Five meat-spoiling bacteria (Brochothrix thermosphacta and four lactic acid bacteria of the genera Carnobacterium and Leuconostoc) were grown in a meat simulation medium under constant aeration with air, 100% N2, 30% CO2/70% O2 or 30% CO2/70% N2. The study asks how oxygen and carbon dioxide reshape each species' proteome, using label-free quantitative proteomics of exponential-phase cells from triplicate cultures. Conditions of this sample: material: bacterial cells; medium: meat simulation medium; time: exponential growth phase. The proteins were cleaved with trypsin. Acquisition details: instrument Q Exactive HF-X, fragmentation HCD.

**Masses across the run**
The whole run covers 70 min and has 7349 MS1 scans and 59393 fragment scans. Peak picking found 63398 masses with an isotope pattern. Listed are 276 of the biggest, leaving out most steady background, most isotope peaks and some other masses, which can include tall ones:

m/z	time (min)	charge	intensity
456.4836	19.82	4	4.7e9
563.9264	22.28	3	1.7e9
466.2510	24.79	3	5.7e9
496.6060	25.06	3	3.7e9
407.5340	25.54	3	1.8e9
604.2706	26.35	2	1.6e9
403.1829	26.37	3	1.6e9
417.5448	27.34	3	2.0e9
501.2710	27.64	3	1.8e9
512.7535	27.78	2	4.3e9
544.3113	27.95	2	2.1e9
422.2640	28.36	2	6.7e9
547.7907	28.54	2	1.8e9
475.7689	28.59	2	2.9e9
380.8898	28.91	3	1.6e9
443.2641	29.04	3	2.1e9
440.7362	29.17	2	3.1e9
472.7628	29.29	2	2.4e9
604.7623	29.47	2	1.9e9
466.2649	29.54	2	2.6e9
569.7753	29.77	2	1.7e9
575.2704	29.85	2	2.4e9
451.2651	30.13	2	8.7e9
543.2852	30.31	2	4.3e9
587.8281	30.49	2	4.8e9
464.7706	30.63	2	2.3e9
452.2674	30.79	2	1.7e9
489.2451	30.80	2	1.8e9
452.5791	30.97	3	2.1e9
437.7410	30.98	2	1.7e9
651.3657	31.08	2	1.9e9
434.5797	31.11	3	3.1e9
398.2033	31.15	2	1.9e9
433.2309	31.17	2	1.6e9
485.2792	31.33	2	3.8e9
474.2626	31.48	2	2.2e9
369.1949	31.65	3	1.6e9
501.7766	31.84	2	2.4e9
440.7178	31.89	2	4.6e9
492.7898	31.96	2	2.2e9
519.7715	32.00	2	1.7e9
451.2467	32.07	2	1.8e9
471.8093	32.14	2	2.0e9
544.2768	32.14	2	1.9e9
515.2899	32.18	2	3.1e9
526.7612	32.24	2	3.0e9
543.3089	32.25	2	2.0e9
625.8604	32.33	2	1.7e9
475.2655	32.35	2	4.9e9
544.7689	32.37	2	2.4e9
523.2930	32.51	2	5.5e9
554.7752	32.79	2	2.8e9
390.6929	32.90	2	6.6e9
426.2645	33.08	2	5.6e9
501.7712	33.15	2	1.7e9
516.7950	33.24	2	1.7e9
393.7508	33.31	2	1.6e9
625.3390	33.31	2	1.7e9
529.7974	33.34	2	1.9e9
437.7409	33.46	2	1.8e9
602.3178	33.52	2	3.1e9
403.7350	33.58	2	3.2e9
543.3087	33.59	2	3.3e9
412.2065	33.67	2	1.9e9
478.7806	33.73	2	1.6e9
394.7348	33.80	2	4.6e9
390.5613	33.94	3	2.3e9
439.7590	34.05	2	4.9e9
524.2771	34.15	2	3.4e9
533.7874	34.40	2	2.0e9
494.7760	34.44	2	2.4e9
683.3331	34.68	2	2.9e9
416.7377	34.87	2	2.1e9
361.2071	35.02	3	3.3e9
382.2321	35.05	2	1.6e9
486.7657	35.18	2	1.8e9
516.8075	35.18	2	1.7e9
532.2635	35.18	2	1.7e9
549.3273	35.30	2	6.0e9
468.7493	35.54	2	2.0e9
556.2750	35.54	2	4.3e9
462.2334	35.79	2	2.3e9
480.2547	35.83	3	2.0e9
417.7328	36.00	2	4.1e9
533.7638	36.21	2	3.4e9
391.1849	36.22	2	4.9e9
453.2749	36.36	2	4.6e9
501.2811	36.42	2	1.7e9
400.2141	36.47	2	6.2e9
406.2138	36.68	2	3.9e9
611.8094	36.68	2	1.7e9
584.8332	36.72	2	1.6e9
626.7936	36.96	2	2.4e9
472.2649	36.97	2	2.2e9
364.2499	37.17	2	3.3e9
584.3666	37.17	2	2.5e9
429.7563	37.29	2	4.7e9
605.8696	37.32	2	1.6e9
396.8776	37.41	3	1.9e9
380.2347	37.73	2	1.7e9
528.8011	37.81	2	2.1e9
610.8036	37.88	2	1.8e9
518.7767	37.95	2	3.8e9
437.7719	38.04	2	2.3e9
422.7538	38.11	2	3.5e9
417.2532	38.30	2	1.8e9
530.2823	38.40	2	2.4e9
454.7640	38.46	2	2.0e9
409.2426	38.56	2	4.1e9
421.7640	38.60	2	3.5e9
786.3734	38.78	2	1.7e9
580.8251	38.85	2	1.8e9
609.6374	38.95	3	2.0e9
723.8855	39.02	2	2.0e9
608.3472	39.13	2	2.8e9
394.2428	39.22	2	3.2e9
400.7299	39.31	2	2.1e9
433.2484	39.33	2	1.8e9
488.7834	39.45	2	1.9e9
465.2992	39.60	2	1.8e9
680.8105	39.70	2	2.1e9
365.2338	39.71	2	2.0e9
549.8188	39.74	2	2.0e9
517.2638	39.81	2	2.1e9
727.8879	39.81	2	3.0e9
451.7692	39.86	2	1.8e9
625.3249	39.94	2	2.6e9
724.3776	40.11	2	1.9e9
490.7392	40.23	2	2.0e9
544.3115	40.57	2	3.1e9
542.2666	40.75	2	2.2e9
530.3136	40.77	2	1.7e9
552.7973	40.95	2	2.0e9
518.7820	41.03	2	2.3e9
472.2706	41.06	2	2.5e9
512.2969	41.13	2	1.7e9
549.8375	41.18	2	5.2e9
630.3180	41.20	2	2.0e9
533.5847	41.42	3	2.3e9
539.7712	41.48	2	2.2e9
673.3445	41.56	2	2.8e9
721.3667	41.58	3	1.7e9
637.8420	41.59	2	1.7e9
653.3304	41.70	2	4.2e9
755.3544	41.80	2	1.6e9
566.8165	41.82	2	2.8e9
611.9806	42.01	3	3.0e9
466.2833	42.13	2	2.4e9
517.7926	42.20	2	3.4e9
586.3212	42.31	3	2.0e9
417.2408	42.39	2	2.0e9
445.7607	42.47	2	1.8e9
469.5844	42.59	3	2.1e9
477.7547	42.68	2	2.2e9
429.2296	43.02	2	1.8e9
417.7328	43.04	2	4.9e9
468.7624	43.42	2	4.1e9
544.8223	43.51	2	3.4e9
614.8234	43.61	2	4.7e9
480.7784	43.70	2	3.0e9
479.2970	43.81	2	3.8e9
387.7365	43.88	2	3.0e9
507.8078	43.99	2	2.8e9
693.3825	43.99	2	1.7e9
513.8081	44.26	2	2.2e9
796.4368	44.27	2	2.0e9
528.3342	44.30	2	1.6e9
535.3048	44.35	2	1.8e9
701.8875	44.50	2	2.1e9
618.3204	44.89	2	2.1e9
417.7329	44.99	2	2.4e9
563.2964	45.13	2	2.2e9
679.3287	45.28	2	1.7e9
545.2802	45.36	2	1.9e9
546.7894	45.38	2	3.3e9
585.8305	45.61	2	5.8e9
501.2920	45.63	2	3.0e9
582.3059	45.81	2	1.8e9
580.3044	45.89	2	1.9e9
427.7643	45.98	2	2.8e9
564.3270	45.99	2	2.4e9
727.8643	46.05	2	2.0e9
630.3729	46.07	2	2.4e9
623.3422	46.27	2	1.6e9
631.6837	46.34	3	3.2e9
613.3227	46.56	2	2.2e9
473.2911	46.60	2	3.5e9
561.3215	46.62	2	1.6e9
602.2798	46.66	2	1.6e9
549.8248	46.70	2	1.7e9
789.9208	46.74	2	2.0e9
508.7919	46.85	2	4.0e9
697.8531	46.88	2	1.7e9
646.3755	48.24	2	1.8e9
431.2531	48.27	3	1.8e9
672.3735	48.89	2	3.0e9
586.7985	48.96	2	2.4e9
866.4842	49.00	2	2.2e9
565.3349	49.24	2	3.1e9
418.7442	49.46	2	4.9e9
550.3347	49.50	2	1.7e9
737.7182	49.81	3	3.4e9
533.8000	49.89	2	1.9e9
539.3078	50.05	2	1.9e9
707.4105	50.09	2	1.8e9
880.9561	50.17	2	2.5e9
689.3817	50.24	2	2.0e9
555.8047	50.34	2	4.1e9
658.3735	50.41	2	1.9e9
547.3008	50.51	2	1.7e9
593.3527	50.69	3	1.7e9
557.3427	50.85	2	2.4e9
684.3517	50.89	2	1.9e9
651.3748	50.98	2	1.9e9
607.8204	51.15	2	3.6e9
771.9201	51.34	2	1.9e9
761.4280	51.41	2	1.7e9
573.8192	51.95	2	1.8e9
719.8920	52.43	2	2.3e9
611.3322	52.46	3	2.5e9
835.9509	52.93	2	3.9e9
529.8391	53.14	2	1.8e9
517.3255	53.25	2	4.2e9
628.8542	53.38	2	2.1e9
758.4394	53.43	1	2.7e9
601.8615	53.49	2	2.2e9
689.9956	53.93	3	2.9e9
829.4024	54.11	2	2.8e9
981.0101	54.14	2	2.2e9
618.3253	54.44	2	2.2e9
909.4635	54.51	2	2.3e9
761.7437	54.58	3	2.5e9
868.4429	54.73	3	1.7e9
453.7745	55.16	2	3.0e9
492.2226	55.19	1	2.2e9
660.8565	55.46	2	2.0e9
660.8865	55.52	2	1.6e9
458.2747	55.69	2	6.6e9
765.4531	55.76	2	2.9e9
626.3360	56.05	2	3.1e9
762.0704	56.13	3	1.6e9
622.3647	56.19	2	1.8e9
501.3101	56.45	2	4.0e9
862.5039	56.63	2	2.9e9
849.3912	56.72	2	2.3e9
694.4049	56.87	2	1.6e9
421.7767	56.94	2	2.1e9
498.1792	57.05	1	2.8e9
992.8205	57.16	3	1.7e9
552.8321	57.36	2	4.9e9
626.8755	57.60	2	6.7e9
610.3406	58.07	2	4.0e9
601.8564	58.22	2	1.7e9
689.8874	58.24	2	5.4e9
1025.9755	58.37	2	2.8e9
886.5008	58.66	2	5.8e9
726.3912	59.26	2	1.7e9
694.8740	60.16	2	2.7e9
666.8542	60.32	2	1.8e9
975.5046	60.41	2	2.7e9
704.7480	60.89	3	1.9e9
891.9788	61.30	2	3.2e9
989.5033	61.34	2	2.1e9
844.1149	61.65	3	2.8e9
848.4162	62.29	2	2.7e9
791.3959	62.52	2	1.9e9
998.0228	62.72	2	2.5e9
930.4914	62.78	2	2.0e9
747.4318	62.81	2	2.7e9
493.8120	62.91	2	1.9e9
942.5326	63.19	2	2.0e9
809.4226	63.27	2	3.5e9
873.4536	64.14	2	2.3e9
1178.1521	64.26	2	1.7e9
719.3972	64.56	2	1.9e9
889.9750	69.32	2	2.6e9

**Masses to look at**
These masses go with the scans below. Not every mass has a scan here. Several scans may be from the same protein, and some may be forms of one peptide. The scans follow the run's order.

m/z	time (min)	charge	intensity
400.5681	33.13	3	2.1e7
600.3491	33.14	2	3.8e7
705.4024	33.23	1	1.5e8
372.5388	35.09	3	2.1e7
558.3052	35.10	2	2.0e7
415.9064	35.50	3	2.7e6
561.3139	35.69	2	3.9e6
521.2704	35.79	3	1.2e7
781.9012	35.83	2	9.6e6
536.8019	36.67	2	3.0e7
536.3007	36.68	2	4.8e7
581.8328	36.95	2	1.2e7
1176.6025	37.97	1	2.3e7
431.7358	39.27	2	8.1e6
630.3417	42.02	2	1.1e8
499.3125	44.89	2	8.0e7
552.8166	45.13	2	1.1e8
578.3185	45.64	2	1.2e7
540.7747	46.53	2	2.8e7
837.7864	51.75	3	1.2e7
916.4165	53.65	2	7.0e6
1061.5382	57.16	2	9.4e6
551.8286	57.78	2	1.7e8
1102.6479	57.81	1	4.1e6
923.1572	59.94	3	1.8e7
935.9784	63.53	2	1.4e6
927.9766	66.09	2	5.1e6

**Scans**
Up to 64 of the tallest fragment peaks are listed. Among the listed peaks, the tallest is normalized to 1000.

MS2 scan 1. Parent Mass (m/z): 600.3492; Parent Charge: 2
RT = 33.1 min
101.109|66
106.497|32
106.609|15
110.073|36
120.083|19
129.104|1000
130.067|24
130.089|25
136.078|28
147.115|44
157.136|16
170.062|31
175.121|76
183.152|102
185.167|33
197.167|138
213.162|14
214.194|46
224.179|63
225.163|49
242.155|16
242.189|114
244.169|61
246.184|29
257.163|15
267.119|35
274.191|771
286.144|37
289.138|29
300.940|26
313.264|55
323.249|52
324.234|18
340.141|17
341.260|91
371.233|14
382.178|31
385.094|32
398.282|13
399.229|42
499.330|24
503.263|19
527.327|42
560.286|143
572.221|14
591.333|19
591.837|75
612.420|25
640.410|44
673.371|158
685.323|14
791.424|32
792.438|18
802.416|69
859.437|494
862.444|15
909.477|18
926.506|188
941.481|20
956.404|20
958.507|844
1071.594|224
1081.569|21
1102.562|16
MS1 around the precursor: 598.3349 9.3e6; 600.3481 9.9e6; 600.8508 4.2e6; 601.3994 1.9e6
Best hit: KIVGEIGNDVR (confidence 99%)
From: Phenylalanine--tRNA ligase alpha subunit (pheS, A0ABP2B6P2)
Fragment assignments: a1 = 101.109, y1 = 175.121, IV-CO internal = 185.167, IV internal = 213.162, a2 = 214.194, b2-H2O = 224.179, b2-NH3 = 225.163, b2 = 242.189, y2-NH3 = 257.163, y2 = 274.191, VGE internal = 286.144, a3 = 313.264, b3-H2O = 323.249, b3-NH3 = 324.234, b3 = 341.260, b4 = 398.282, IVGE internal = 399.229, a5 = 499.330, y4 = 503.263, b5 = 527.327, y5 = 560.286, prec-NH3(2+) = 591.837, a6 = 612.420, b6 = 640.410, y6 = 673.371, y7 = 802.416, y8 = 859.437, b9-NH3 = 909.477, b9 = 926.506, y9-NH3 = 941.481, y9 = 958.507, y10 = 1071.594

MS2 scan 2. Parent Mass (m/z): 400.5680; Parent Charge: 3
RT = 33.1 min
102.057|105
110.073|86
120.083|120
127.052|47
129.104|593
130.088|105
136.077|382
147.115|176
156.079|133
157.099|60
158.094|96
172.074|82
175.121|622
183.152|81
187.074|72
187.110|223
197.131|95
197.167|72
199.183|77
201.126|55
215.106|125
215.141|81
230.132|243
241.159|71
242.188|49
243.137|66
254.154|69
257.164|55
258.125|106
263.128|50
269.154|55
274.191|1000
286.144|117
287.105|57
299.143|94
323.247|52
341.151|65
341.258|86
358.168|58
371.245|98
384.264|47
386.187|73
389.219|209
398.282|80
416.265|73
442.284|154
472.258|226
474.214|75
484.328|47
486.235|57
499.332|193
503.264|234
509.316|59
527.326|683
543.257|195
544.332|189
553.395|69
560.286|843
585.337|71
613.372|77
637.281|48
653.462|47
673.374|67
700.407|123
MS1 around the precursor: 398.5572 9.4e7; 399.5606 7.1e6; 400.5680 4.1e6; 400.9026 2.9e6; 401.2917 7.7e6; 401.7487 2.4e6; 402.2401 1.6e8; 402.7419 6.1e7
Same neutral mass as scan 1, in a different charge state and at about the same time. Recurring here: scan 1's b3, b4, b5, y1, y2, y4, y5 and y6.
Best hit: KIVGEIGNDVR (confidence 99%)
From: Phenylalanine--tRNA ligase alpha subunit (pheS, A0ABP2B6P2)
Fragment assignments: Imm-E = 102.057, VG-CO internal = 129.104, VG internal = 157.099, y1-NH3 = 158.094, GN internal = 172.074, y1 = 175.121, GE internal = 187.074, DV-CO internal = 187.110, DV internal = 215.106, EI-CO internal = 215.141, b2 = 242.188, EI internal = 243.137, y2-NH3 = 257.164, y2 = 274.191, VGE internal = 286.144, GND internal = 287.105, b3-H2O = 323.247, b3 = 341.258, y3 = 389.219, b4 = 398.282, y4-NH3 = 486.235, a5 = 499.332, y4 = 503.264, b5-H2O = 509.316, b5 = 527.326, y5-NH3 = 543.257, y5 = 560.286, y6 = 673.374

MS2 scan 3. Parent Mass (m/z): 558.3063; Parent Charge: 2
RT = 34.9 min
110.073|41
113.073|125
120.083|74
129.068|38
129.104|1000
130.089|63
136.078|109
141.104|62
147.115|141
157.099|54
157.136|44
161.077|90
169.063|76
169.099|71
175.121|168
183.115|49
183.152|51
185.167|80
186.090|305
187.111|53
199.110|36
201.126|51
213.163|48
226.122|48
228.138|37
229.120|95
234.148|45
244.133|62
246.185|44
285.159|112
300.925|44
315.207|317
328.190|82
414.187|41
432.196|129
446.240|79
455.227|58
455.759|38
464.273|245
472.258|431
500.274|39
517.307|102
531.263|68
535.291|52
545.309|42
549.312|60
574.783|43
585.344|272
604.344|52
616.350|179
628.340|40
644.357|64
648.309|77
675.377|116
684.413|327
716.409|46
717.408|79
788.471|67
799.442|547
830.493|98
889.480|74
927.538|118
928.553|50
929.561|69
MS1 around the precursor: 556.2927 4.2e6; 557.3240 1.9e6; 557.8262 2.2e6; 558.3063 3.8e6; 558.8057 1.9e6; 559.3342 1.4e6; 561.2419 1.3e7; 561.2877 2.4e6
Best hit: GMKDVLPAER (confidence 99%)
From: Phenylalanine--tRNA ligase alpha subunit (pheS, A0ABP2B6P2)
Fragment assignments: a2 = 161.077, y1 = 175.121, DVL internal = 328.190, b4-H2O = 414.187, b4 = 432.196, y4-NH3 = 455.227, y8-NH3(2+) = 455.759, y8(2+) = 464.273, y4 = 472.258, b5 = 531.263, y5 = 585.344, b6 = 644.357, y6 = 684.413, y7 = 799.442, y8 = 927.538

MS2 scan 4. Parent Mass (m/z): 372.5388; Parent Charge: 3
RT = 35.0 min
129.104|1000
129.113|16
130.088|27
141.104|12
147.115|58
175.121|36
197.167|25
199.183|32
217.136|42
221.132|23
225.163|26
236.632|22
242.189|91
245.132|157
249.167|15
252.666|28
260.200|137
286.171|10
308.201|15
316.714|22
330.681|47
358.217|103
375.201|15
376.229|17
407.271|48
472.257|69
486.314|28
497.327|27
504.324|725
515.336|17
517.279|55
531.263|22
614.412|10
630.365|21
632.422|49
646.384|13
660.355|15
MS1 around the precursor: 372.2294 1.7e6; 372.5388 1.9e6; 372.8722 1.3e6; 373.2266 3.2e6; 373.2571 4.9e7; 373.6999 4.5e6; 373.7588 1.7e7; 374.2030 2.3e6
Same neutral mass as scan 3, in a different charge state and at about the same time. Recurring here: that scan's b5, y1 and y4.
Best hit: GMKDVLPAER (confidence 90%)
From: Phenylalanine--tRNA ligase alpha subunit (pheS, A0ABP2B6P2)
Fragment assignments: y1 = 175.121, y4(2+) = 236.632, y3 = 375.201, y4 = 472.257, b5 = 531.263

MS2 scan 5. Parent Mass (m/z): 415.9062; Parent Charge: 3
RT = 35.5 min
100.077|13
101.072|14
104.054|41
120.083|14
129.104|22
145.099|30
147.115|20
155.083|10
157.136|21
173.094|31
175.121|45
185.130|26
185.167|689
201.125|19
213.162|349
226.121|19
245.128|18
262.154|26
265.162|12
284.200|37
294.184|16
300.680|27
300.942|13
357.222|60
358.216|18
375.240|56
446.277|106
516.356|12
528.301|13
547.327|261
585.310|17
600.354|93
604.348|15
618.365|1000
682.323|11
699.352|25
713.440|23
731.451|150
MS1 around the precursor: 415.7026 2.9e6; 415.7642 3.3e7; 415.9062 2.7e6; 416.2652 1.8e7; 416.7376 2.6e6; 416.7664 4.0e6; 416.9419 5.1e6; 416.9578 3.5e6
Best hit: GMKDVLPAERK isolated at M+2 (confidence 55%); or anything else (confidence 45%)
From: Phenylalanine--tRNA ligase alpha subunit (pheS, A0ABP2B6P2), if the peptide is right
Fragment assignments: Imm-M = 104.054, y1-H2O = 129.104, y1 = 147.115, y5(2+) = 300.680, y6(2+) = 357.222, y5 = 600.354, y6 = 713.440

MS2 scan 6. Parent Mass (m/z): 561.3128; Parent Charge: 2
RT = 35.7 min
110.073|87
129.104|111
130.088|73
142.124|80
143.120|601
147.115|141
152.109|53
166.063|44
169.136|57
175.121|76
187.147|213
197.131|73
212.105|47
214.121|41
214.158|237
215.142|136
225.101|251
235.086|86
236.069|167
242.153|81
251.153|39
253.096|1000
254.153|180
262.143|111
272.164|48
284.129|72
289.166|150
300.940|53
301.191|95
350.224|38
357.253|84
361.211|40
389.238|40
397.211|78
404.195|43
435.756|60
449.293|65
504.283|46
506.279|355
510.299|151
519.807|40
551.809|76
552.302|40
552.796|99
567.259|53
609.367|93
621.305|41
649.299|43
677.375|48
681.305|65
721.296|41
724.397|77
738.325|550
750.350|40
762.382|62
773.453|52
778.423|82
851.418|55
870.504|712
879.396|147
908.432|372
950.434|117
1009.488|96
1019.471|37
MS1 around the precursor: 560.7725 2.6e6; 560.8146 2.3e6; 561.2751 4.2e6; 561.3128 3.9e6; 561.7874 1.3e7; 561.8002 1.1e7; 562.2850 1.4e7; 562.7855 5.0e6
Best hit: unassigned

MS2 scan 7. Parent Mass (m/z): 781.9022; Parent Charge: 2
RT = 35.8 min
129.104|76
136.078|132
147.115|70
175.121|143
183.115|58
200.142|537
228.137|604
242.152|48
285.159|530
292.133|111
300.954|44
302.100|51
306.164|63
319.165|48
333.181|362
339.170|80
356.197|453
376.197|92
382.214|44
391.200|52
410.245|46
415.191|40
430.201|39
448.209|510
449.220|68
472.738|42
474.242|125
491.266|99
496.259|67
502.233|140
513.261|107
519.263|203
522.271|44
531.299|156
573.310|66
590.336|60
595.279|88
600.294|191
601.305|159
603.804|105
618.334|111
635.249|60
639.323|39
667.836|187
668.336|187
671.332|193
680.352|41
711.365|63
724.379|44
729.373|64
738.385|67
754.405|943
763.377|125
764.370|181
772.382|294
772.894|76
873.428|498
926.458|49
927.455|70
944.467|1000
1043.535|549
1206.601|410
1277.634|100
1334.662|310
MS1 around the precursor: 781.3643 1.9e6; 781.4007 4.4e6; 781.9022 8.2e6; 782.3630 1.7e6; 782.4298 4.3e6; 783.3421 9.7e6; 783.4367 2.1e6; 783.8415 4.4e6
Best hit: NLGAYVATTASHSNR isolated at M+1 (confidence 99%)
From: Bifunctional protein: zinc-containing alcohol dehydrogenase quinone oxidoreductase ( NADPH:quinone reductase) Similar to arginate lyase (C122C_1663, A0ABP2BDY8)
Fragment assignments: Imm-Y = 136.078, y1 = 175.121, a2 = 200.142, b2 = 228.137, LGA internal = 242.152, b3 = 285.159, GAY internal = 292.133, b4-NH3 = 339.170, b4 = 356.197, y3 = 376.197, GAYV internal = 391.200, y9(2+) = 472.738, a5 = 491.266, b5-NH3 = 502.233, y4 = 513.261, b5 = 519.263, y10(2+) = 522.271, a6 = 590.336, y5 = 600.294, b6-NH3 = 601.305, y11(2+) = 603.804, b6 = 618.334, y12(2+) = 639.323, y13(2+) = 667.836, y13(2+) iso1 = 668.336, y6 = 671.332, y14(2+) = 724.379, y7 = 772.382, y8 = 873.428, y9-H2O = 926.458, y9-H2O iso1 = 927.455, y9 = 944.467, y10 = 1043.535, y11 = 1206.601, y12 = 1277.634, y13 = 1334.662

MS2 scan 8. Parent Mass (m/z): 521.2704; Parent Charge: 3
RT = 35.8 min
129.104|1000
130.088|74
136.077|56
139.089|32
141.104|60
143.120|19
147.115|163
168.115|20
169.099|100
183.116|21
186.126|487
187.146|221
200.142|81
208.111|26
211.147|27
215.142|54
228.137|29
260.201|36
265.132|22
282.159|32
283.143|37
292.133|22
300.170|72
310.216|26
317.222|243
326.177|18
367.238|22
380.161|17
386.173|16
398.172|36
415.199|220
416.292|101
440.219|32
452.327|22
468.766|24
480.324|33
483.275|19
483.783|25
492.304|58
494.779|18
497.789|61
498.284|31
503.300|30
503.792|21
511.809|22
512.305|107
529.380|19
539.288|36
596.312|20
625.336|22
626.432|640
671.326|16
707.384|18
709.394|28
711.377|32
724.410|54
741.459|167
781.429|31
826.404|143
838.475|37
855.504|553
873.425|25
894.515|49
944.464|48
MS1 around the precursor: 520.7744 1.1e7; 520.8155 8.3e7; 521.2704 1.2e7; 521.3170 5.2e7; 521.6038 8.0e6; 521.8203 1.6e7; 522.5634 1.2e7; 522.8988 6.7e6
Best hit: NLGAYVATTASHSNR (confidence 90%)
From: Bifunctional protein: zinc-containing alcohol dehydrogenase quinone oxidoreductase ( NADPH:quinone reductase) Similar to arginate lyase (C122C_1663, A0ABP2BDY8)
Fragment assignments: Imm-Y = 136.077, a2 = 200.142, b2 = 228.137, y5-NH3(2+) = 292.133, y6 = 671.326, y8 = 873.425, y9 = 944.464

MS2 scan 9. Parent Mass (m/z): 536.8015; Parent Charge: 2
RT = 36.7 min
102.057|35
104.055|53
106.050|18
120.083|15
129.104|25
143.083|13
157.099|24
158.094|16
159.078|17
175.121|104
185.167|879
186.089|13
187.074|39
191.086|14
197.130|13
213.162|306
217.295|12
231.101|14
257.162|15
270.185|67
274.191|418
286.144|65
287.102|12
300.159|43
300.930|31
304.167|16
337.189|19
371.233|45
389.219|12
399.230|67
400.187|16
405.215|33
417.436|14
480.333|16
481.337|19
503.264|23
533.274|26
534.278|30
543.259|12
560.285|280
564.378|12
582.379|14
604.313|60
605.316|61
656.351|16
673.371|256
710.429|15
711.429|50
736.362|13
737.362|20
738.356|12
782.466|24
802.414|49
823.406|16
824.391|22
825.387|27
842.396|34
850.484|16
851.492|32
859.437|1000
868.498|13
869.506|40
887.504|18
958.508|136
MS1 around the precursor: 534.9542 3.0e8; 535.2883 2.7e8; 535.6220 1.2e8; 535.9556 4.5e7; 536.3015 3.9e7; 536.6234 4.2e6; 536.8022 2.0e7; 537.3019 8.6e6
Best hit: IVGEIGNDVR isolated at M+1 (confidence 99%)
From: Phenylalanine--tRNA ligase alpha subunit (pheS, A0ABP2B6P2)
Fragment assignments: Imm-E = 102.057, VG-CO internal = 129.104, VG internal = 157.099, y1-NH3 = 158.094, GE-CO internal = 159.078, y1 = 175.121, a2 = 185.167, GE internal = 187.074, b2 = 213.162, y2-NH3 = 257.162, b3 = 270.185, y2 = 274.191, VGE internal = 286.144, GND internal = 287.102, GEI internal = 300.159, y6(2+) = 337.189, a4 = 371.233, y3 = 389.219, b4 = 399.230, IGND internal = 400.187, y4 = 503.264, y5-NH3 = 543.259, y5 = 560.285, y6-NH3 = 656.351, y6 = 673.371, y7 = 802.414, y8 = 859.437, y9 = 958.508

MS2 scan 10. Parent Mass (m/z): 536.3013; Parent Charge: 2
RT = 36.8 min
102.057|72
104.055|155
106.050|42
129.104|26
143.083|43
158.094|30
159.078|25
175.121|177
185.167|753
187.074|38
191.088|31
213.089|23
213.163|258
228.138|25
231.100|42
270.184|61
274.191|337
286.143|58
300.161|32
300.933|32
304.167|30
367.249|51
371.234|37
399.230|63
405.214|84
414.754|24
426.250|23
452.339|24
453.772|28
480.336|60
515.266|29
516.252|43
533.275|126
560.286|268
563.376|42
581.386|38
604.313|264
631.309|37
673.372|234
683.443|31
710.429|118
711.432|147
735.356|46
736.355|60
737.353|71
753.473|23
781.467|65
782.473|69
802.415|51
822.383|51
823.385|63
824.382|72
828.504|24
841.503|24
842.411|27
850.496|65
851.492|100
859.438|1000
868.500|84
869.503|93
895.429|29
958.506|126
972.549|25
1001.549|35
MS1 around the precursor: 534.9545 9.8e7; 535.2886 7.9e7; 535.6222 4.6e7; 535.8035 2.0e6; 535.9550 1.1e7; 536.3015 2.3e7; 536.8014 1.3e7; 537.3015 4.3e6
Against scan 2, this peptide measures about 128.09 Da lighter. The peaks in common include scan 2's y1, y2, y5 and y6. Shifted by that mass: that scan's b3 to 213.163 (b2 here), b4 to 270.184 (b3 here), b5 to 399.230 (b4 here).
Best hit: IVGEIGNDVR (confidence 99%)
From: Phenylalanine--tRNA ligase alpha subunit (pheS, A0ABP2B6P2)
Fragment assignments: Imm-E = 102.057, y1-NH3 = 158.094, GE-CO internal = 159.078, y1 = 175.121, a2 = 185.167, GE internal = 187.074, b2 = 213.163, b3 = 270.184, y2 = 274.191, VGE internal = 286.143, GEI internal = 300.161, a4 = 371.234, b4 = 399.230, y5 = 560.286, y6 = 673.372, y7 = 802.415, y8-NH3 = 842.411, y8 = 859.438, y9 = 958.506
Probably mixed in: RPIITEASMAQTER (3+, m/z 534.95): y2 = 304.167, b3 = 367.249, y3 = 405.214, b4 = 480.336, y4 = 533.275, b5 = 581.386, y5 = 604.313, b6 = 710.429, y6 = 735.356, b7 = 781.467, y7 = 822.383, b8 = 868.500

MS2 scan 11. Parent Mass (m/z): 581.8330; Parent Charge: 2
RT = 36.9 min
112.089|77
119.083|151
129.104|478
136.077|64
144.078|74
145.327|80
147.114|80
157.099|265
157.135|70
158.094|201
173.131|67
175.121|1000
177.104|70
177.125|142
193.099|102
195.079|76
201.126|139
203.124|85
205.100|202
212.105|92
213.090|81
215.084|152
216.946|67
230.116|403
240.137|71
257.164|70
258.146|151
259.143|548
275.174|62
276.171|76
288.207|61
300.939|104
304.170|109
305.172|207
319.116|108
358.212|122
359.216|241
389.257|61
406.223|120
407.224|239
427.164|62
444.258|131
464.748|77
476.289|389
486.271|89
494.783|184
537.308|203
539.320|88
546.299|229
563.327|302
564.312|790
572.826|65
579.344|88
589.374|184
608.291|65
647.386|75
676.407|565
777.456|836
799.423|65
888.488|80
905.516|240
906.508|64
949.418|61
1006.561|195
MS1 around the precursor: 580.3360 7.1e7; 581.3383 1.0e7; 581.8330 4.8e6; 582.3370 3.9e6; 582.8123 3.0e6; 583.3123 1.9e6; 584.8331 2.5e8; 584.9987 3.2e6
Best hit: GVTQTSISTIR (confidence 99%)
From: Transcriptional repressor of the fructose operon, DeoR family (C122C_0429, A0ABM9V2T3)
Fragment assignments: Imm-R-NH3 = 112.089, a2 = 129.104, b2 = 157.099, y1-NH3 = 158.094, VT-CO internal = 173.131, y1 = 175.121, VT internal = 201.126, TQ-H2O internal = 212.105, TQ internal = 230.116, b3-H2O = 240.137, b3 = 258.146, y2 = 288.207, y3 = 389.257, y8-H2O(2+) = 444.258, y4 = 476.289, y9-H2O(2+) = 494.783, prec-H2O(2+) = 572.826, y5 = 589.374, y6 = 676.407, y7 = 777.456, y8-NH3 = 888.488, y8 = 905.516, y9 = 1006.561

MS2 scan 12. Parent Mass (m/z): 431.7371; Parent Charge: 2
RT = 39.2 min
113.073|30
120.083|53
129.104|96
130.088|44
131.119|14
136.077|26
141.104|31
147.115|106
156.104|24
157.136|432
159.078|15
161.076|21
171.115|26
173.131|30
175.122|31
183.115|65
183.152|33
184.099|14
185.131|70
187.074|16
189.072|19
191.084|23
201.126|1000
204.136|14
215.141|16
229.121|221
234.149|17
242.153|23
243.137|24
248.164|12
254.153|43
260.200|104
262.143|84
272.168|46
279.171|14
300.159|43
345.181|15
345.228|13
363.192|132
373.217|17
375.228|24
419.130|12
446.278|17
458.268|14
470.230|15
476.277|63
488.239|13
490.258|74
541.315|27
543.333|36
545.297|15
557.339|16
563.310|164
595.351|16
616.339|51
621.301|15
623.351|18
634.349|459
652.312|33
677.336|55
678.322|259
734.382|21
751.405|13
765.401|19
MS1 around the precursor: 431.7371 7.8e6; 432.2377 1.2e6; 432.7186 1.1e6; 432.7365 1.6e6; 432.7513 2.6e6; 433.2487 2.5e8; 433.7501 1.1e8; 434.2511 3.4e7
Best hit: DLASLTDK (confidence 99%)
From: Transcriptional repressor of the fructose operon, DeoR family (C122C_0429, A0ABM9V2T3)
Fragment assignments: y1-H2O = 129.104, y1-NH3 = 130.088, y1 = 147.115, LA-CO internal = 157.136, AS internal = 159.078, LA internal = 185.131, a2 = 201.126, LT internal = 215.141, b2 = 229.121, y2 = 262.143, b3 = 300.159, y3-H2O = 345.181, y3 = 363.192, y4-H2O = 458.268, y4 = 476.277, y5-H2O = 545.297, y5 = 563.310, y6-H2O = 616.339, y6 = 634.349

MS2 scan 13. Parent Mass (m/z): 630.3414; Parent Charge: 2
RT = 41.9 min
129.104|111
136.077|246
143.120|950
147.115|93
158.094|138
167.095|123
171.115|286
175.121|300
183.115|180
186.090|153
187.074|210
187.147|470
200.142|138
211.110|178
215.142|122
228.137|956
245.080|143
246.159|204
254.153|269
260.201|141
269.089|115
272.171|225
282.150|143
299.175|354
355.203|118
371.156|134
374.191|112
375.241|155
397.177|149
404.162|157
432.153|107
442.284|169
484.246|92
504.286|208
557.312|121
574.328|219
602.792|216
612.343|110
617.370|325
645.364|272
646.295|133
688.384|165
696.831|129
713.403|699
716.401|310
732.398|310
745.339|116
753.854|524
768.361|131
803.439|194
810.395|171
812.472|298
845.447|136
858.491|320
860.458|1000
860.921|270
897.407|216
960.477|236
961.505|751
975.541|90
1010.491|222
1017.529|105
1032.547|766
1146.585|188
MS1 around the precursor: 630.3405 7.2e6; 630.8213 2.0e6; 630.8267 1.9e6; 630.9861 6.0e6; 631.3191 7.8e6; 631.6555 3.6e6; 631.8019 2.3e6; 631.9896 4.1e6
Best hit: INATGADIESLR (confidence 99%)
From: Phenylalanine--tRNA ligase alpha subunit (pheS, A0ABP2B6P2)
Fragment assignments: y1-NH3 = 158.094, y1 = 175.121, a2 = 200.142, b2-NH3 = 211.110, b2 = 228.137, b3-NH3 = 282.150, b3 = 299.175, y3 = 375.241, y4 = 504.286, y5 = 617.370, y6 = 732.398, y7 = 803.439, y8 = 860.458, y9 = 961.505, y10 = 1032.547, y11 = 1146.585
Probably mixed in: EGLDEAAANELK (2+, m/z 630.32): y1 = 147.115, b2 = 187.074, y2 = 260.201, y5 = 574.328, y6 = 645.364, y7 = 716.401, y8 = 845.447, y9 = 960.477

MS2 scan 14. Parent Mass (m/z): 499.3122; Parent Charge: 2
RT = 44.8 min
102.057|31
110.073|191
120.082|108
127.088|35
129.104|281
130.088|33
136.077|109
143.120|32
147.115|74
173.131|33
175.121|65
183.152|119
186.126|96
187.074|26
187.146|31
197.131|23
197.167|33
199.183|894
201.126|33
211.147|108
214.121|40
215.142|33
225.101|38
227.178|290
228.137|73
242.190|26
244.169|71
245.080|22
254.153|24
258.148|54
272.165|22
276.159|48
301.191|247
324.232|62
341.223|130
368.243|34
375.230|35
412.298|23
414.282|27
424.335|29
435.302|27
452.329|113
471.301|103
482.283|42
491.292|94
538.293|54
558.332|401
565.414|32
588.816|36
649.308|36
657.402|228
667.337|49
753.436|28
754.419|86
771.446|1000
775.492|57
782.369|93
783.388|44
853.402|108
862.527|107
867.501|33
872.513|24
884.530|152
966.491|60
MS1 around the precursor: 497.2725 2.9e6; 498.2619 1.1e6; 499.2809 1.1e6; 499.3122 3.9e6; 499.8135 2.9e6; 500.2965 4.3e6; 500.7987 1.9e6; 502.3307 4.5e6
Best hit: LLNVSGIGPK (confidence 99%)
From: Holliday junction branch migration complex subunit RuvA (ruvA, A0A9Q3SZ41)
Fragment assignments: y1-H2O = 129.104, y1-NH3 = 130.088, y1 = 147.115, NV-CO internal = 186.126, a2 = 199.183, NV internal = 214.121, b2 = 227.178, LN internal = 228.137, y2 = 244.169, SGI internal = 258.148, y3 = 301.191, b3 = 341.223, y5 = 471.301, y6 = 558.332, y7 = 657.402, y8-H2O = 753.436, y8-NH3 = 754.419, y8 = 771.446, y9-NH3 = 867.501, y9 = 884.530

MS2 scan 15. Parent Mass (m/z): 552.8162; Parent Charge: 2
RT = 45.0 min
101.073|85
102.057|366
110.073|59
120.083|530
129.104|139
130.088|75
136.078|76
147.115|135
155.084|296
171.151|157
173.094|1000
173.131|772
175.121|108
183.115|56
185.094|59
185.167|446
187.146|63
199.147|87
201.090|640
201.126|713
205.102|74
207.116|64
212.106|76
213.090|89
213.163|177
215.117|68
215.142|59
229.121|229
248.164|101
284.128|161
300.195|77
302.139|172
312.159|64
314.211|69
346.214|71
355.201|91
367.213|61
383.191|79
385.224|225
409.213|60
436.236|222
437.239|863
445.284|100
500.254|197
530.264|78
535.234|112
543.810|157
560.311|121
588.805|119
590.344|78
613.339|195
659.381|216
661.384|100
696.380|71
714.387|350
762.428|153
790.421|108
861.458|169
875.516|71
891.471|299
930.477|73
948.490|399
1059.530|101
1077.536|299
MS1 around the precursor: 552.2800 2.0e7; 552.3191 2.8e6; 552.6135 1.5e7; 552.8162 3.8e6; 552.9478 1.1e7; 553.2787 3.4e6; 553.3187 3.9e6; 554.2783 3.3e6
Best hit: QTITAMLAQK (confidence 90%)
From: Phenylalanine--tRNA ligase alpha subunit (pheS, A0ABP2B6P2)
Fragment assignments: a1 = 101.073, y1-H2O = 129.104, y1-NH3 = 130.088, y1 = 147.115, b2-H2O = 212.106, b2-NH3 = 213.090, y3 = 346.214, prec-H2O(2+) = 543.810, y5 = 590.344, y6 = 661.384, y7 = 762.428, y8 = 875.516
Probably mixed in: VLTMVDGGALK (2+, m/z 552.32): b2 = 213.163, b3 = 314.211, y5 = 445.284, y6 = 560.311, y7 = 659.381, y8 = 790.421, y9 = 891.471

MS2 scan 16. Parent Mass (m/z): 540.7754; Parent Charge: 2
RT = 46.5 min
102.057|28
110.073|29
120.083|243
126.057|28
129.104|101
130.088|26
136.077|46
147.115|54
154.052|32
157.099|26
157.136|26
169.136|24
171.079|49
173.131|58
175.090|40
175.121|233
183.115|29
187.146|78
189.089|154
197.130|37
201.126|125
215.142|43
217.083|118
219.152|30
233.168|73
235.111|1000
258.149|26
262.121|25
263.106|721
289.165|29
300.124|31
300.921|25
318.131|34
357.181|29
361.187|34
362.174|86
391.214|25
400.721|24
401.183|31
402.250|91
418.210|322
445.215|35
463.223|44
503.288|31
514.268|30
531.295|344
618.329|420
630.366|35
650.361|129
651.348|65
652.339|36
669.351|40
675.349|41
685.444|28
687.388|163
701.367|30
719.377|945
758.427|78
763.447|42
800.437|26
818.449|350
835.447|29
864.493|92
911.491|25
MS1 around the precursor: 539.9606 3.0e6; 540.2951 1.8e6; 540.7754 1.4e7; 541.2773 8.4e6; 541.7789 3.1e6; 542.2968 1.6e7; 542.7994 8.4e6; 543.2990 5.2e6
Best hit: DFVTSLGADR (confidence 99%)
From: Bifunctional protein: zinc-containing alcohol dehydrogenase quinone oxidoreductase ( NADPH:quinone reductase) Similar to arginate lyase (C122C_1663, A0ABP2BDY8)
Fragment assignments: Imm-F = 120.083, TS-H2O internal = 171.079, VT-CO internal = 173.131, y1 = 175.121, VT-H2O internal = 183.115, TS internal = 189.089, VT internal = 201.126, a2 = 235.111, SLG internal = 258.149, b2 = 263.106, LGAD internal = 357.181, y3 = 361.187, b3 = 362.174, y8-H2O(2+) = 400.721, y4-NH3 = 401.183, y4 = 418.210, b4-H2O = 445.215, b4 = 463.223, y5-NH3 = 514.268, y5 = 531.295, y6 = 618.329, y7-H2O = 701.367, y7 = 719.377, y8-H2O = 800.437, y8 = 818.449

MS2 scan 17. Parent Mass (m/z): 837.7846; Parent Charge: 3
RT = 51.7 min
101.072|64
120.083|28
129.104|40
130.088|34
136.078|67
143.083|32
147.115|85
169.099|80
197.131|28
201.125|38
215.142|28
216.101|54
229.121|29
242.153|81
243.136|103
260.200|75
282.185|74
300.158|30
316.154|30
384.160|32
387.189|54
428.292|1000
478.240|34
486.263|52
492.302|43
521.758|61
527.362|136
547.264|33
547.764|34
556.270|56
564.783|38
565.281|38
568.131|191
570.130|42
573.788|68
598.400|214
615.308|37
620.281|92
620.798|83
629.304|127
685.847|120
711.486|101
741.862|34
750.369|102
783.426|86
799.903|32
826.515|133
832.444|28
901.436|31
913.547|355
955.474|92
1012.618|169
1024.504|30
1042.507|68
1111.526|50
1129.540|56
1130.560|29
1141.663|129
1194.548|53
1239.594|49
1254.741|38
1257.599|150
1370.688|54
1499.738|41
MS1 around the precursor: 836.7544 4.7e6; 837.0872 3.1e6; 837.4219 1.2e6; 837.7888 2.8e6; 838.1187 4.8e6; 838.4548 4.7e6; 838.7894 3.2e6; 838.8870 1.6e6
Best hit: AAVIHQYGDSSQLEVSDIAVPAIK (confidence 99%)
From: Bifunctional protein: zinc-containing alcohol dehydrogenase quinone oxidoreductase ( NADPH:quinone reductase) Similar to arginate lyase (C122C_1663, A0ABP2BDY8)
Fragment assignments: Imm-Q = 101.072, y1-H2O = 129.104, y1-NH3 = 130.088, Imm-Y = 136.078, b2 = 143.083, y1 = 147.115, PA internal = 169.099, VP internal = 197.131, EV-CO internal = 201.125, LE-CO internal = 215.142, SQ internal = 216.101, EV internal = 229.121, b3 = 242.153, LE internal = 243.136, y2 = 260.200, PAI internal = 282.185, DIA internal = 300.158, EVS internal = 316.154, SDIA internal = 387.189, y4 = 428.292, b9(2+) = 478.240, b5 = 492.302, b10(2+) = 521.758, y5 = 527.362, b11-H2O(2+) = 556.270, y6 = 598.400, b12(2+) = 629.304, b13(2+) = 685.847, y7 = 711.486, b14-NH3(2+) = 741.862, b14(2+) = 750.369, b7 = 783.426, b15(2+) = 799.903, y8 = 826.515, y9 = 913.547, b9 = 955.474, y10 = 1012.618, b10-H2O = 1024.504, b10 = 1042.507, b11-H2O = 1111.526, b11 = 1129.540, y11 = 1141.663, b12-H2O = 1239.594, y12 = 1254.741, b12 = 1257.599, b13 = 1370.688, b14 = 1499.738

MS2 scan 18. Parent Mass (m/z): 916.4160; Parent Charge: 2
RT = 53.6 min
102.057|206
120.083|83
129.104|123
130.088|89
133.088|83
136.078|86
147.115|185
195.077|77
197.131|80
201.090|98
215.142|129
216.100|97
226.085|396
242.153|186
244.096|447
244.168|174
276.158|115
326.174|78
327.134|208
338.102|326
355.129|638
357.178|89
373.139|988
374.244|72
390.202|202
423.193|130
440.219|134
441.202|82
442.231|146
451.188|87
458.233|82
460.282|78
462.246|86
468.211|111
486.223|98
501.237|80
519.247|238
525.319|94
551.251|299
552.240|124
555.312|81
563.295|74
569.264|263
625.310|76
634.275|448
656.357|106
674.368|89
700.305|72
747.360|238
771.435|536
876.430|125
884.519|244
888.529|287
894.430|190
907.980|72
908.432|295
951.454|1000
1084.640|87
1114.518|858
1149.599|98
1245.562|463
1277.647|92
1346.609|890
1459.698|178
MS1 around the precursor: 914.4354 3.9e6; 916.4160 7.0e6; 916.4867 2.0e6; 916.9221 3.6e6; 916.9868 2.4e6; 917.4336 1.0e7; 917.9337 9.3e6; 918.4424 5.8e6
Best hit: ENEITMYGFIDENEK (confidence 99%)
From: Holliday junction branch migration complex subunit RuvA (ruvA, A0A9Q3SZ41)
Fragment assignments: a1 = 102.057, Imm-F = 120.083, y1-H2O = 129.104, y1-NH3 = 130.088, Imm-Y = 136.078, y1 = 147.115, IT-H2O internal = 197.131, IT internal = 215.142, a2 = 216.100, b2-H2O = 226.085, b2 = 244.096, y2 = 276.158, b3-H2O = 355.129, NEI internal = 357.178, b3 = 373.139, y3 = 390.202, a4 = 458.233, b4-H2O = 468.211, b4 = 486.223, y4-H2O = 501.237, y4 = 519.247, b5-H2O = 569.264, y5 = 634.275, b6-H2O = 700.305, y6 = 747.360, y7 = 894.430, y8 = 951.454, y9 = 1114.518, y10 = 1245.562, y11 = 1346.609, y12 = 1459.698

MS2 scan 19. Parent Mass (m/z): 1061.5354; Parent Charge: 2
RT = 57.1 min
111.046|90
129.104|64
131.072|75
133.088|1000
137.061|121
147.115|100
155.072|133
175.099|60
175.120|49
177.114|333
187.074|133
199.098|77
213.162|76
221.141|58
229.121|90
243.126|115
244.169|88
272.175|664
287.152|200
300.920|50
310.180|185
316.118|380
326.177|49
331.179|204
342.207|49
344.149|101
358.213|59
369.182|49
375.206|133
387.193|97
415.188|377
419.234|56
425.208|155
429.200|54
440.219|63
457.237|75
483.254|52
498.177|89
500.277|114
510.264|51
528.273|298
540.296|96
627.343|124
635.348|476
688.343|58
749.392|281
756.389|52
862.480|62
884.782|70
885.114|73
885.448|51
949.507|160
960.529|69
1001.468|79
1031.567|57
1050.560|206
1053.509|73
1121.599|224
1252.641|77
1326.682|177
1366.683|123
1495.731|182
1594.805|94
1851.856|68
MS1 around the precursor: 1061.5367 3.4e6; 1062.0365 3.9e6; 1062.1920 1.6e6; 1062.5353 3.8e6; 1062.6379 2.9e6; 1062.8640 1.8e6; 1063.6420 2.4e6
Best hit: ADEVLVENMATSINPIDYK (confidence 99%)
From: Bifunctional protein: zinc-containing alcohol dehydrogenase quinone oxidoreductase ( NADPH:quinone reductase) Similar to arginate lyase (C122C_1663, A0ABP2BDY8)
Fragment assignments: y1-H2O = 129.104, y1 = 147.115, b2 = 187.074, VL internal = 213.162, EV internal = 229.121, y2 = 310.180, b3 = 316.118, PID internal = 326.177, EVL internal = 342.207, DEV internal = 344.149, a4 = 387.193, b4 = 415.188, y3 = 425.208, NPID internal = 440.219, DEVL internal = 457.237, a5 = 500.277, b5-H2O = 510.264, b5 = 528.273, b6 = 627.343, y5 = 635.348, y6 = 749.392, b7 = 756.389, y7 = 862.480, y8 = 949.507, b9 = 1001.468, y9 = 1050.560, y10 = 1121.599, y11 = 1252.641, y12 = 1366.683, y13 = 1495.731, y14 = 1594.805

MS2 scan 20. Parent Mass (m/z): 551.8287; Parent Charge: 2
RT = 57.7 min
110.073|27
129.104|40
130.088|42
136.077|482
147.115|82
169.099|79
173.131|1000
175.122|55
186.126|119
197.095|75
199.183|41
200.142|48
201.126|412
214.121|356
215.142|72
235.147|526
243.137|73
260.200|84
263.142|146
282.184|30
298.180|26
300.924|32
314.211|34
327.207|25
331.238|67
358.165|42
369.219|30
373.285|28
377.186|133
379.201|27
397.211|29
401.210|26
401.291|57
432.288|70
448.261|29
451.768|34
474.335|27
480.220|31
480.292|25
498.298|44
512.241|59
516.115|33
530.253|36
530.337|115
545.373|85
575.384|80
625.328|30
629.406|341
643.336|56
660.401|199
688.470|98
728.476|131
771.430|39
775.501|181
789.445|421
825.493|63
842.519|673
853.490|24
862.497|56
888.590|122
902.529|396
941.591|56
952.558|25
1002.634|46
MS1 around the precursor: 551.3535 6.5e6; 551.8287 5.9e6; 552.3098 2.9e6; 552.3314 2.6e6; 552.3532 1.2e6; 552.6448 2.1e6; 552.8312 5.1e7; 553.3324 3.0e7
Best hit: SLIEDLTALK (confidence 99%)
From: Phenylalanine--tRNA ligase alpha subunit (pheS, A0ABP2B6P2)
Fragment assignments: y1-H2O = 129.104, y1-NH3 = 130.088, y1 = 147.115, a2 = 173.131, b2 = 201.126, y2 = 260.200, b3 = 314.211, y3 = 331.238, IED internal = 358.165, DLTA internal = 401.210, y4 = 432.288, y8(2+) = 451.768, y5 = 545.373, y6 = 660.401, y7-H2O = 771.430, y7 = 789.445, y8 = 902.529
Probably mixed in: VNLSITTLLK (2+, m/z 551.36): b2 = 214.121, b3 = 327.207, y3 = 373.285, y4 = 474.335, y5 = 575.384, y6 = 688.470, y7 = 775.501, y8 = 888.590, y9 = 1002.634

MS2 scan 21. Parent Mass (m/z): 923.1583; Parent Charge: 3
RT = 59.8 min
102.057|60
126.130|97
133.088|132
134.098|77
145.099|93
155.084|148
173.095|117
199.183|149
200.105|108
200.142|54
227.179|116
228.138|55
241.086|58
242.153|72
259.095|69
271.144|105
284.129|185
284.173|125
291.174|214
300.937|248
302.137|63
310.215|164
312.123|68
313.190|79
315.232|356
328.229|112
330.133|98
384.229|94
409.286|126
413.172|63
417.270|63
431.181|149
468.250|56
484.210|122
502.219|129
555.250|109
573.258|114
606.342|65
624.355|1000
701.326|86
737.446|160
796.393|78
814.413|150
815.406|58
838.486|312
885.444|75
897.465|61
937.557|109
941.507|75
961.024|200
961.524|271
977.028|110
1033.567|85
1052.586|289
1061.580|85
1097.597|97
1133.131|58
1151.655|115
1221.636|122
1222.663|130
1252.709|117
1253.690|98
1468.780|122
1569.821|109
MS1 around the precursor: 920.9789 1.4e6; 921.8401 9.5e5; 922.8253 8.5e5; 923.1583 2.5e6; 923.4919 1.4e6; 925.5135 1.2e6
Best hit: ATEEAAQLAAQLTSETVDVTLPGSVHK isolated at M+1 (confidence 99%)
From: Phenylalanine--tRNA ligase alpha subunit (pheS, A0ABP2B6P2)
Fragment assignments: Imm-E = 102.057, a2 = 145.099, b2-H2O = 155.084, b2 = 173.095, AQ internal = 200.105, EE-H2O internal = 241.086, QL internal = 242.153, EE internal = 259.095, AAQ internal = 271.144, b3-H2O = 284.129, y2 = 284.173, b3 = 302.137, EEA-H2O internal = 312.123, AQL internal = 313.190, EEA internal = 330.133, AAQL internal = 384.229, b4-H2O = 413.172, b4 = 431.181, b5-H2O = 484.210, b5 = 502.219, b6-H2O = 555.250, b6 = 573.258, y6-H2O = 606.342, y6 = 624.355, b7 = 701.326, y7 = 737.446, b8-H2O = 796.393, y8 = 838.486, b9 = 885.444, y9 = 937.557, y18(2+) = 941.507, y19(2+) = 977.028, y20(2+) = 1033.567, y10 = 1052.586, y21(2+) = 1097.597, y22(2+) = 1133.131, y11 = 1151.655, y12 = 1252.709, y14 = 1468.780, y15 = 1569.821

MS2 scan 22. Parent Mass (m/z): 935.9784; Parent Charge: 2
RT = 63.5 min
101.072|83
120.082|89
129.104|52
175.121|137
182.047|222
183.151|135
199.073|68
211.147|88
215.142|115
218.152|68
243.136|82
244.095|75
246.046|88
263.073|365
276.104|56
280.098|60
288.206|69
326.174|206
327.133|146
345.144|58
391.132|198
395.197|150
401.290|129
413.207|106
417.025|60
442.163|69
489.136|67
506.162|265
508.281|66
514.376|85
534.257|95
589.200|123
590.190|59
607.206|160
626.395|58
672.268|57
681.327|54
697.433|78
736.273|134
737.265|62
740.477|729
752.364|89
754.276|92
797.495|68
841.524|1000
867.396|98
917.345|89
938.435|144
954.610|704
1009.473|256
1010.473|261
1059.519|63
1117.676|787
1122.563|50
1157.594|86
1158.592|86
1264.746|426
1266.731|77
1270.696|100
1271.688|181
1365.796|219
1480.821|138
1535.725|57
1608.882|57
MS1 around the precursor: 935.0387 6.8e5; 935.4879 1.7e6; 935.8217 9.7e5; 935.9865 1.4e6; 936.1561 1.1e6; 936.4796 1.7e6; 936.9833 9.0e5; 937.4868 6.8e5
Best hit: DM[Oxidation]QDTFYITPEILLR (confidence 99%)
From: Phenylalanine--tRNA ligase alpha subunit (pheS, A0ABP2B6P2)
Fragment assignments: Imm-Q = 101.072, Imm-F = 120.082, y1 = 175.121, b2-CH4SO = 199.073, IT internal = 215.142, QD internal = 244.095, b2 = 263.073, M[Oxidation]Q internal = 276.104, y2 = 288.206, b3-CH4SO = 327.133, QDT internal = 345.144, b3 = 391.132, y3 = 401.290, b4-CH4SO = 442.163, b4-NH3 = 489.136, b4 = 506.162, y4 = 514.376, b5-H2O = 589.200, b5 = 607.206, y5-NH3 = 626.395, b6-H2O = 736.273, y6 = 740.477, b6 = 754.276, y7 = 841.524, b7 = 917.345, y8 = 954.610, y9 = 1117.676, y10 = 1264.746, y11 = 1365.796, y12 = 1480.821, y13 = 1608.882
Probably mixed in: ELMAEAGDKLVLPIDSIAADAFSNDAK (3+, m/z 935.49): y2 = 218.152, b2 = 243.136, y5 = 534.257, y6 = 681.327, y7 = 752.364, y8 = 867.396, y9 = 938.435, y10 = 1009.473, y11 = 1122.563, b11 = 1157.594

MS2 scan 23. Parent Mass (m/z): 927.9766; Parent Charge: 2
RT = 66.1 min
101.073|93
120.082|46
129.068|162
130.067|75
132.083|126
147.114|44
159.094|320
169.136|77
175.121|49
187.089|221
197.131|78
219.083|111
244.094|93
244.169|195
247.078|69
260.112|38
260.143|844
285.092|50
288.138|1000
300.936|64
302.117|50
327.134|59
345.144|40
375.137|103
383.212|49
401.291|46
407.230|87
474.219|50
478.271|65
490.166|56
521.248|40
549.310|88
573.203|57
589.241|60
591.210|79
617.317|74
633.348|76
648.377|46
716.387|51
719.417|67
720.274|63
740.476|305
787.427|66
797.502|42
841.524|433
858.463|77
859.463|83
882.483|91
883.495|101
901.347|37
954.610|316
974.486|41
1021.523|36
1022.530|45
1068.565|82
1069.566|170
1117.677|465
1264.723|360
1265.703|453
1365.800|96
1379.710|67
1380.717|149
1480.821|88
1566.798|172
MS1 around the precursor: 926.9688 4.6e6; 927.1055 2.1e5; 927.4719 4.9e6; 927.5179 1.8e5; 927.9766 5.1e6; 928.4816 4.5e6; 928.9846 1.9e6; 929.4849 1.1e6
Against scan 22, the neutral mass is about 16.00 Da lighter. The peaks in common include scan 22's y1, y3, y6, y7, y8, y9, y11 and y12. Moved by the same mass: that scan's b3 to 375.137, b4 to 490.166, b5 to 591.210, b7 to 901.347.
Best hit: DMQDTFYITPEILLR (confidence 90%)
From: Phenylalanine--tRNA ligase alpha subunit (pheS, A0ABP2B6P2)
Fragment assignments: Imm-Q = 101.073, Imm-F = 120.082, y1 = 175.121, a2 = 219.083, b2 = 247.078, QDT-H2O internal = 327.134, QDT internal = 345.144, b3 = 375.137, y3 = 401.291, b4 = 490.166, b5-H2O = 573.203, b5 = 591.210, b6-H2O = 720.274, y6 = 740.476, y7 = 841.524, b7 = 901.347, y8 = 954.610, y9 = 1117.677, y11 = 1365.800, y12 = 1480.821
Probably mixed in: TWWDPVWYAVAAYPK (2+, m/z 926.97): y1 = 147.114, y2 = 244.169, b2 = 288.138, b3 = 474.219, y4 = 478.271, y5 = 549.310, y6 = 648.377, y7 = 719.417, y8 = 882.483, y9 = 1068.565, y12 = 1379.710

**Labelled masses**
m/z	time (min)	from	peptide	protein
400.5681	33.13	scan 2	KIVGEIGNDVR	pheS
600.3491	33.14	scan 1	KIVGEIGNDVR	pheS
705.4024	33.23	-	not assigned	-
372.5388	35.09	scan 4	GMKDVLPAER	pheS
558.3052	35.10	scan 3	GMKDVLPAER	pheS
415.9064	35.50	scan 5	GMKDVLPAERK isolated at M+2 (uncertain)	pheS, if the peptide is right
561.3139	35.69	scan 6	not assigned	-
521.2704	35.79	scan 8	NLGAYVATTASHSNR	Bifunctional protein: zinc-containing alcohol dehydrogenase quinone oxidoreductase ( NADPH:quinone reductase) Similar to arginate lyase (A0ABP2BDY8)
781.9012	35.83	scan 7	NLGAYVATTASHSNR isolated at M+1	Bifunctional protein: zinc-containing alcohol dehydrogenase quinone oxidoreductase ( NADPH:quinone reductase) Similar to arginate lyase (A0ABP2BDY8)
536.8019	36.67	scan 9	IVGEIGNDVR isolated at M+1	pheS
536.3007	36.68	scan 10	IVGEIGNDVR	pheS
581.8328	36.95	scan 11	GVTQTSISTIR	Transcriptional repressor of the fructose operon, DeoR family (A0ABM9V2T3)
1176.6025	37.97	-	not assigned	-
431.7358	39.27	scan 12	DLASLTDK	Transcriptional repressor of the fructose operon, DeoR family (A0ABM9V2T3)
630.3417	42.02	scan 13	INATGADIESLR	pheS
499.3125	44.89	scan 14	LLNVSGIGPK	ruvA
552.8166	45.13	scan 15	QTITAMLAQK	pheS
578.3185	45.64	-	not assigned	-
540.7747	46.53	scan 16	DFVTSLGADR	Bifunctional protein: zinc-containing alcohol dehydrogenase quinone oxidoreductase ( NADPH:quinone reductase) Similar to arginate lyase (A0ABP2BDY8)
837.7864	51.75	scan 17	AAVIHQYGDSSQLEVSDIAVPAIK	Bifunctional protein: zinc-containing alcohol dehydrogenase quinone oxidoreductase ( NADPH:quinone reductase) Similar to arginate lyase (A0ABP2BDY8)
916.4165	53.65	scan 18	ENEITMYGFIDENEK	ruvA
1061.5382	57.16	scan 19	ADEVLVENMATSINPIDYK	Bifunctional protein: zinc-containing alcohol dehydrogenase quinone oxidoreductase ( NADPH:quinone reductase) Similar to arginate lyase (A0ABP2BDY8)
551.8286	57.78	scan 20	SLIEDLTALK	pheS
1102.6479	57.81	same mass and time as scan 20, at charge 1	SLIEDLTALK	pheS
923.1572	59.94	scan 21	ATEEAAQLAAQLTSETVDVTLPGSVHK isolated at M+1	pheS
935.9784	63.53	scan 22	DM[Oxidation]QDTFYITPEILLR	pheS
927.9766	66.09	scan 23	DMQDTFYITPEILLR	pheS

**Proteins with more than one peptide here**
- Scans 1, 2, 3, 4, 9, 10, 13, 15, 20, 21, 22 and 23: 8 peptides of Phenylalanine--tRNA ligase alpha subunit (pheS, A0ABP2B6P2). These scans cover residues 2-11, 18-29, 45-75, 77-103 and 158-172 of its 349 residues. Scan 5 may belong here too.
- Scans 7, 8, 16, 17 and 19: 4 peptides of Bifunctional protein: zinc-containing alcohol dehydrogenase quinone oxidoreductase ( NADPH:quinone reductase) Similar to arginate lyase (C122C_1663, A0ABP2BDY8). These scans cover residues 3-45 and 169-193 of its 318 residues.
- Scans 11 and 12: 2 peptides of Transcriptional repressor of the fructose operon, DeoR family (C122C_0429, A0ABM9V2T3). These scans cover residues 27-37 and 39-46 of its 250 residues.
- Scans 14 and 18: 2 peptides of Holliday junction branch migration complex subunit RuvA (ruvA, A0A9Q3SZ41). These scans cover residues 53-67 and 73-82 of its 196 residues.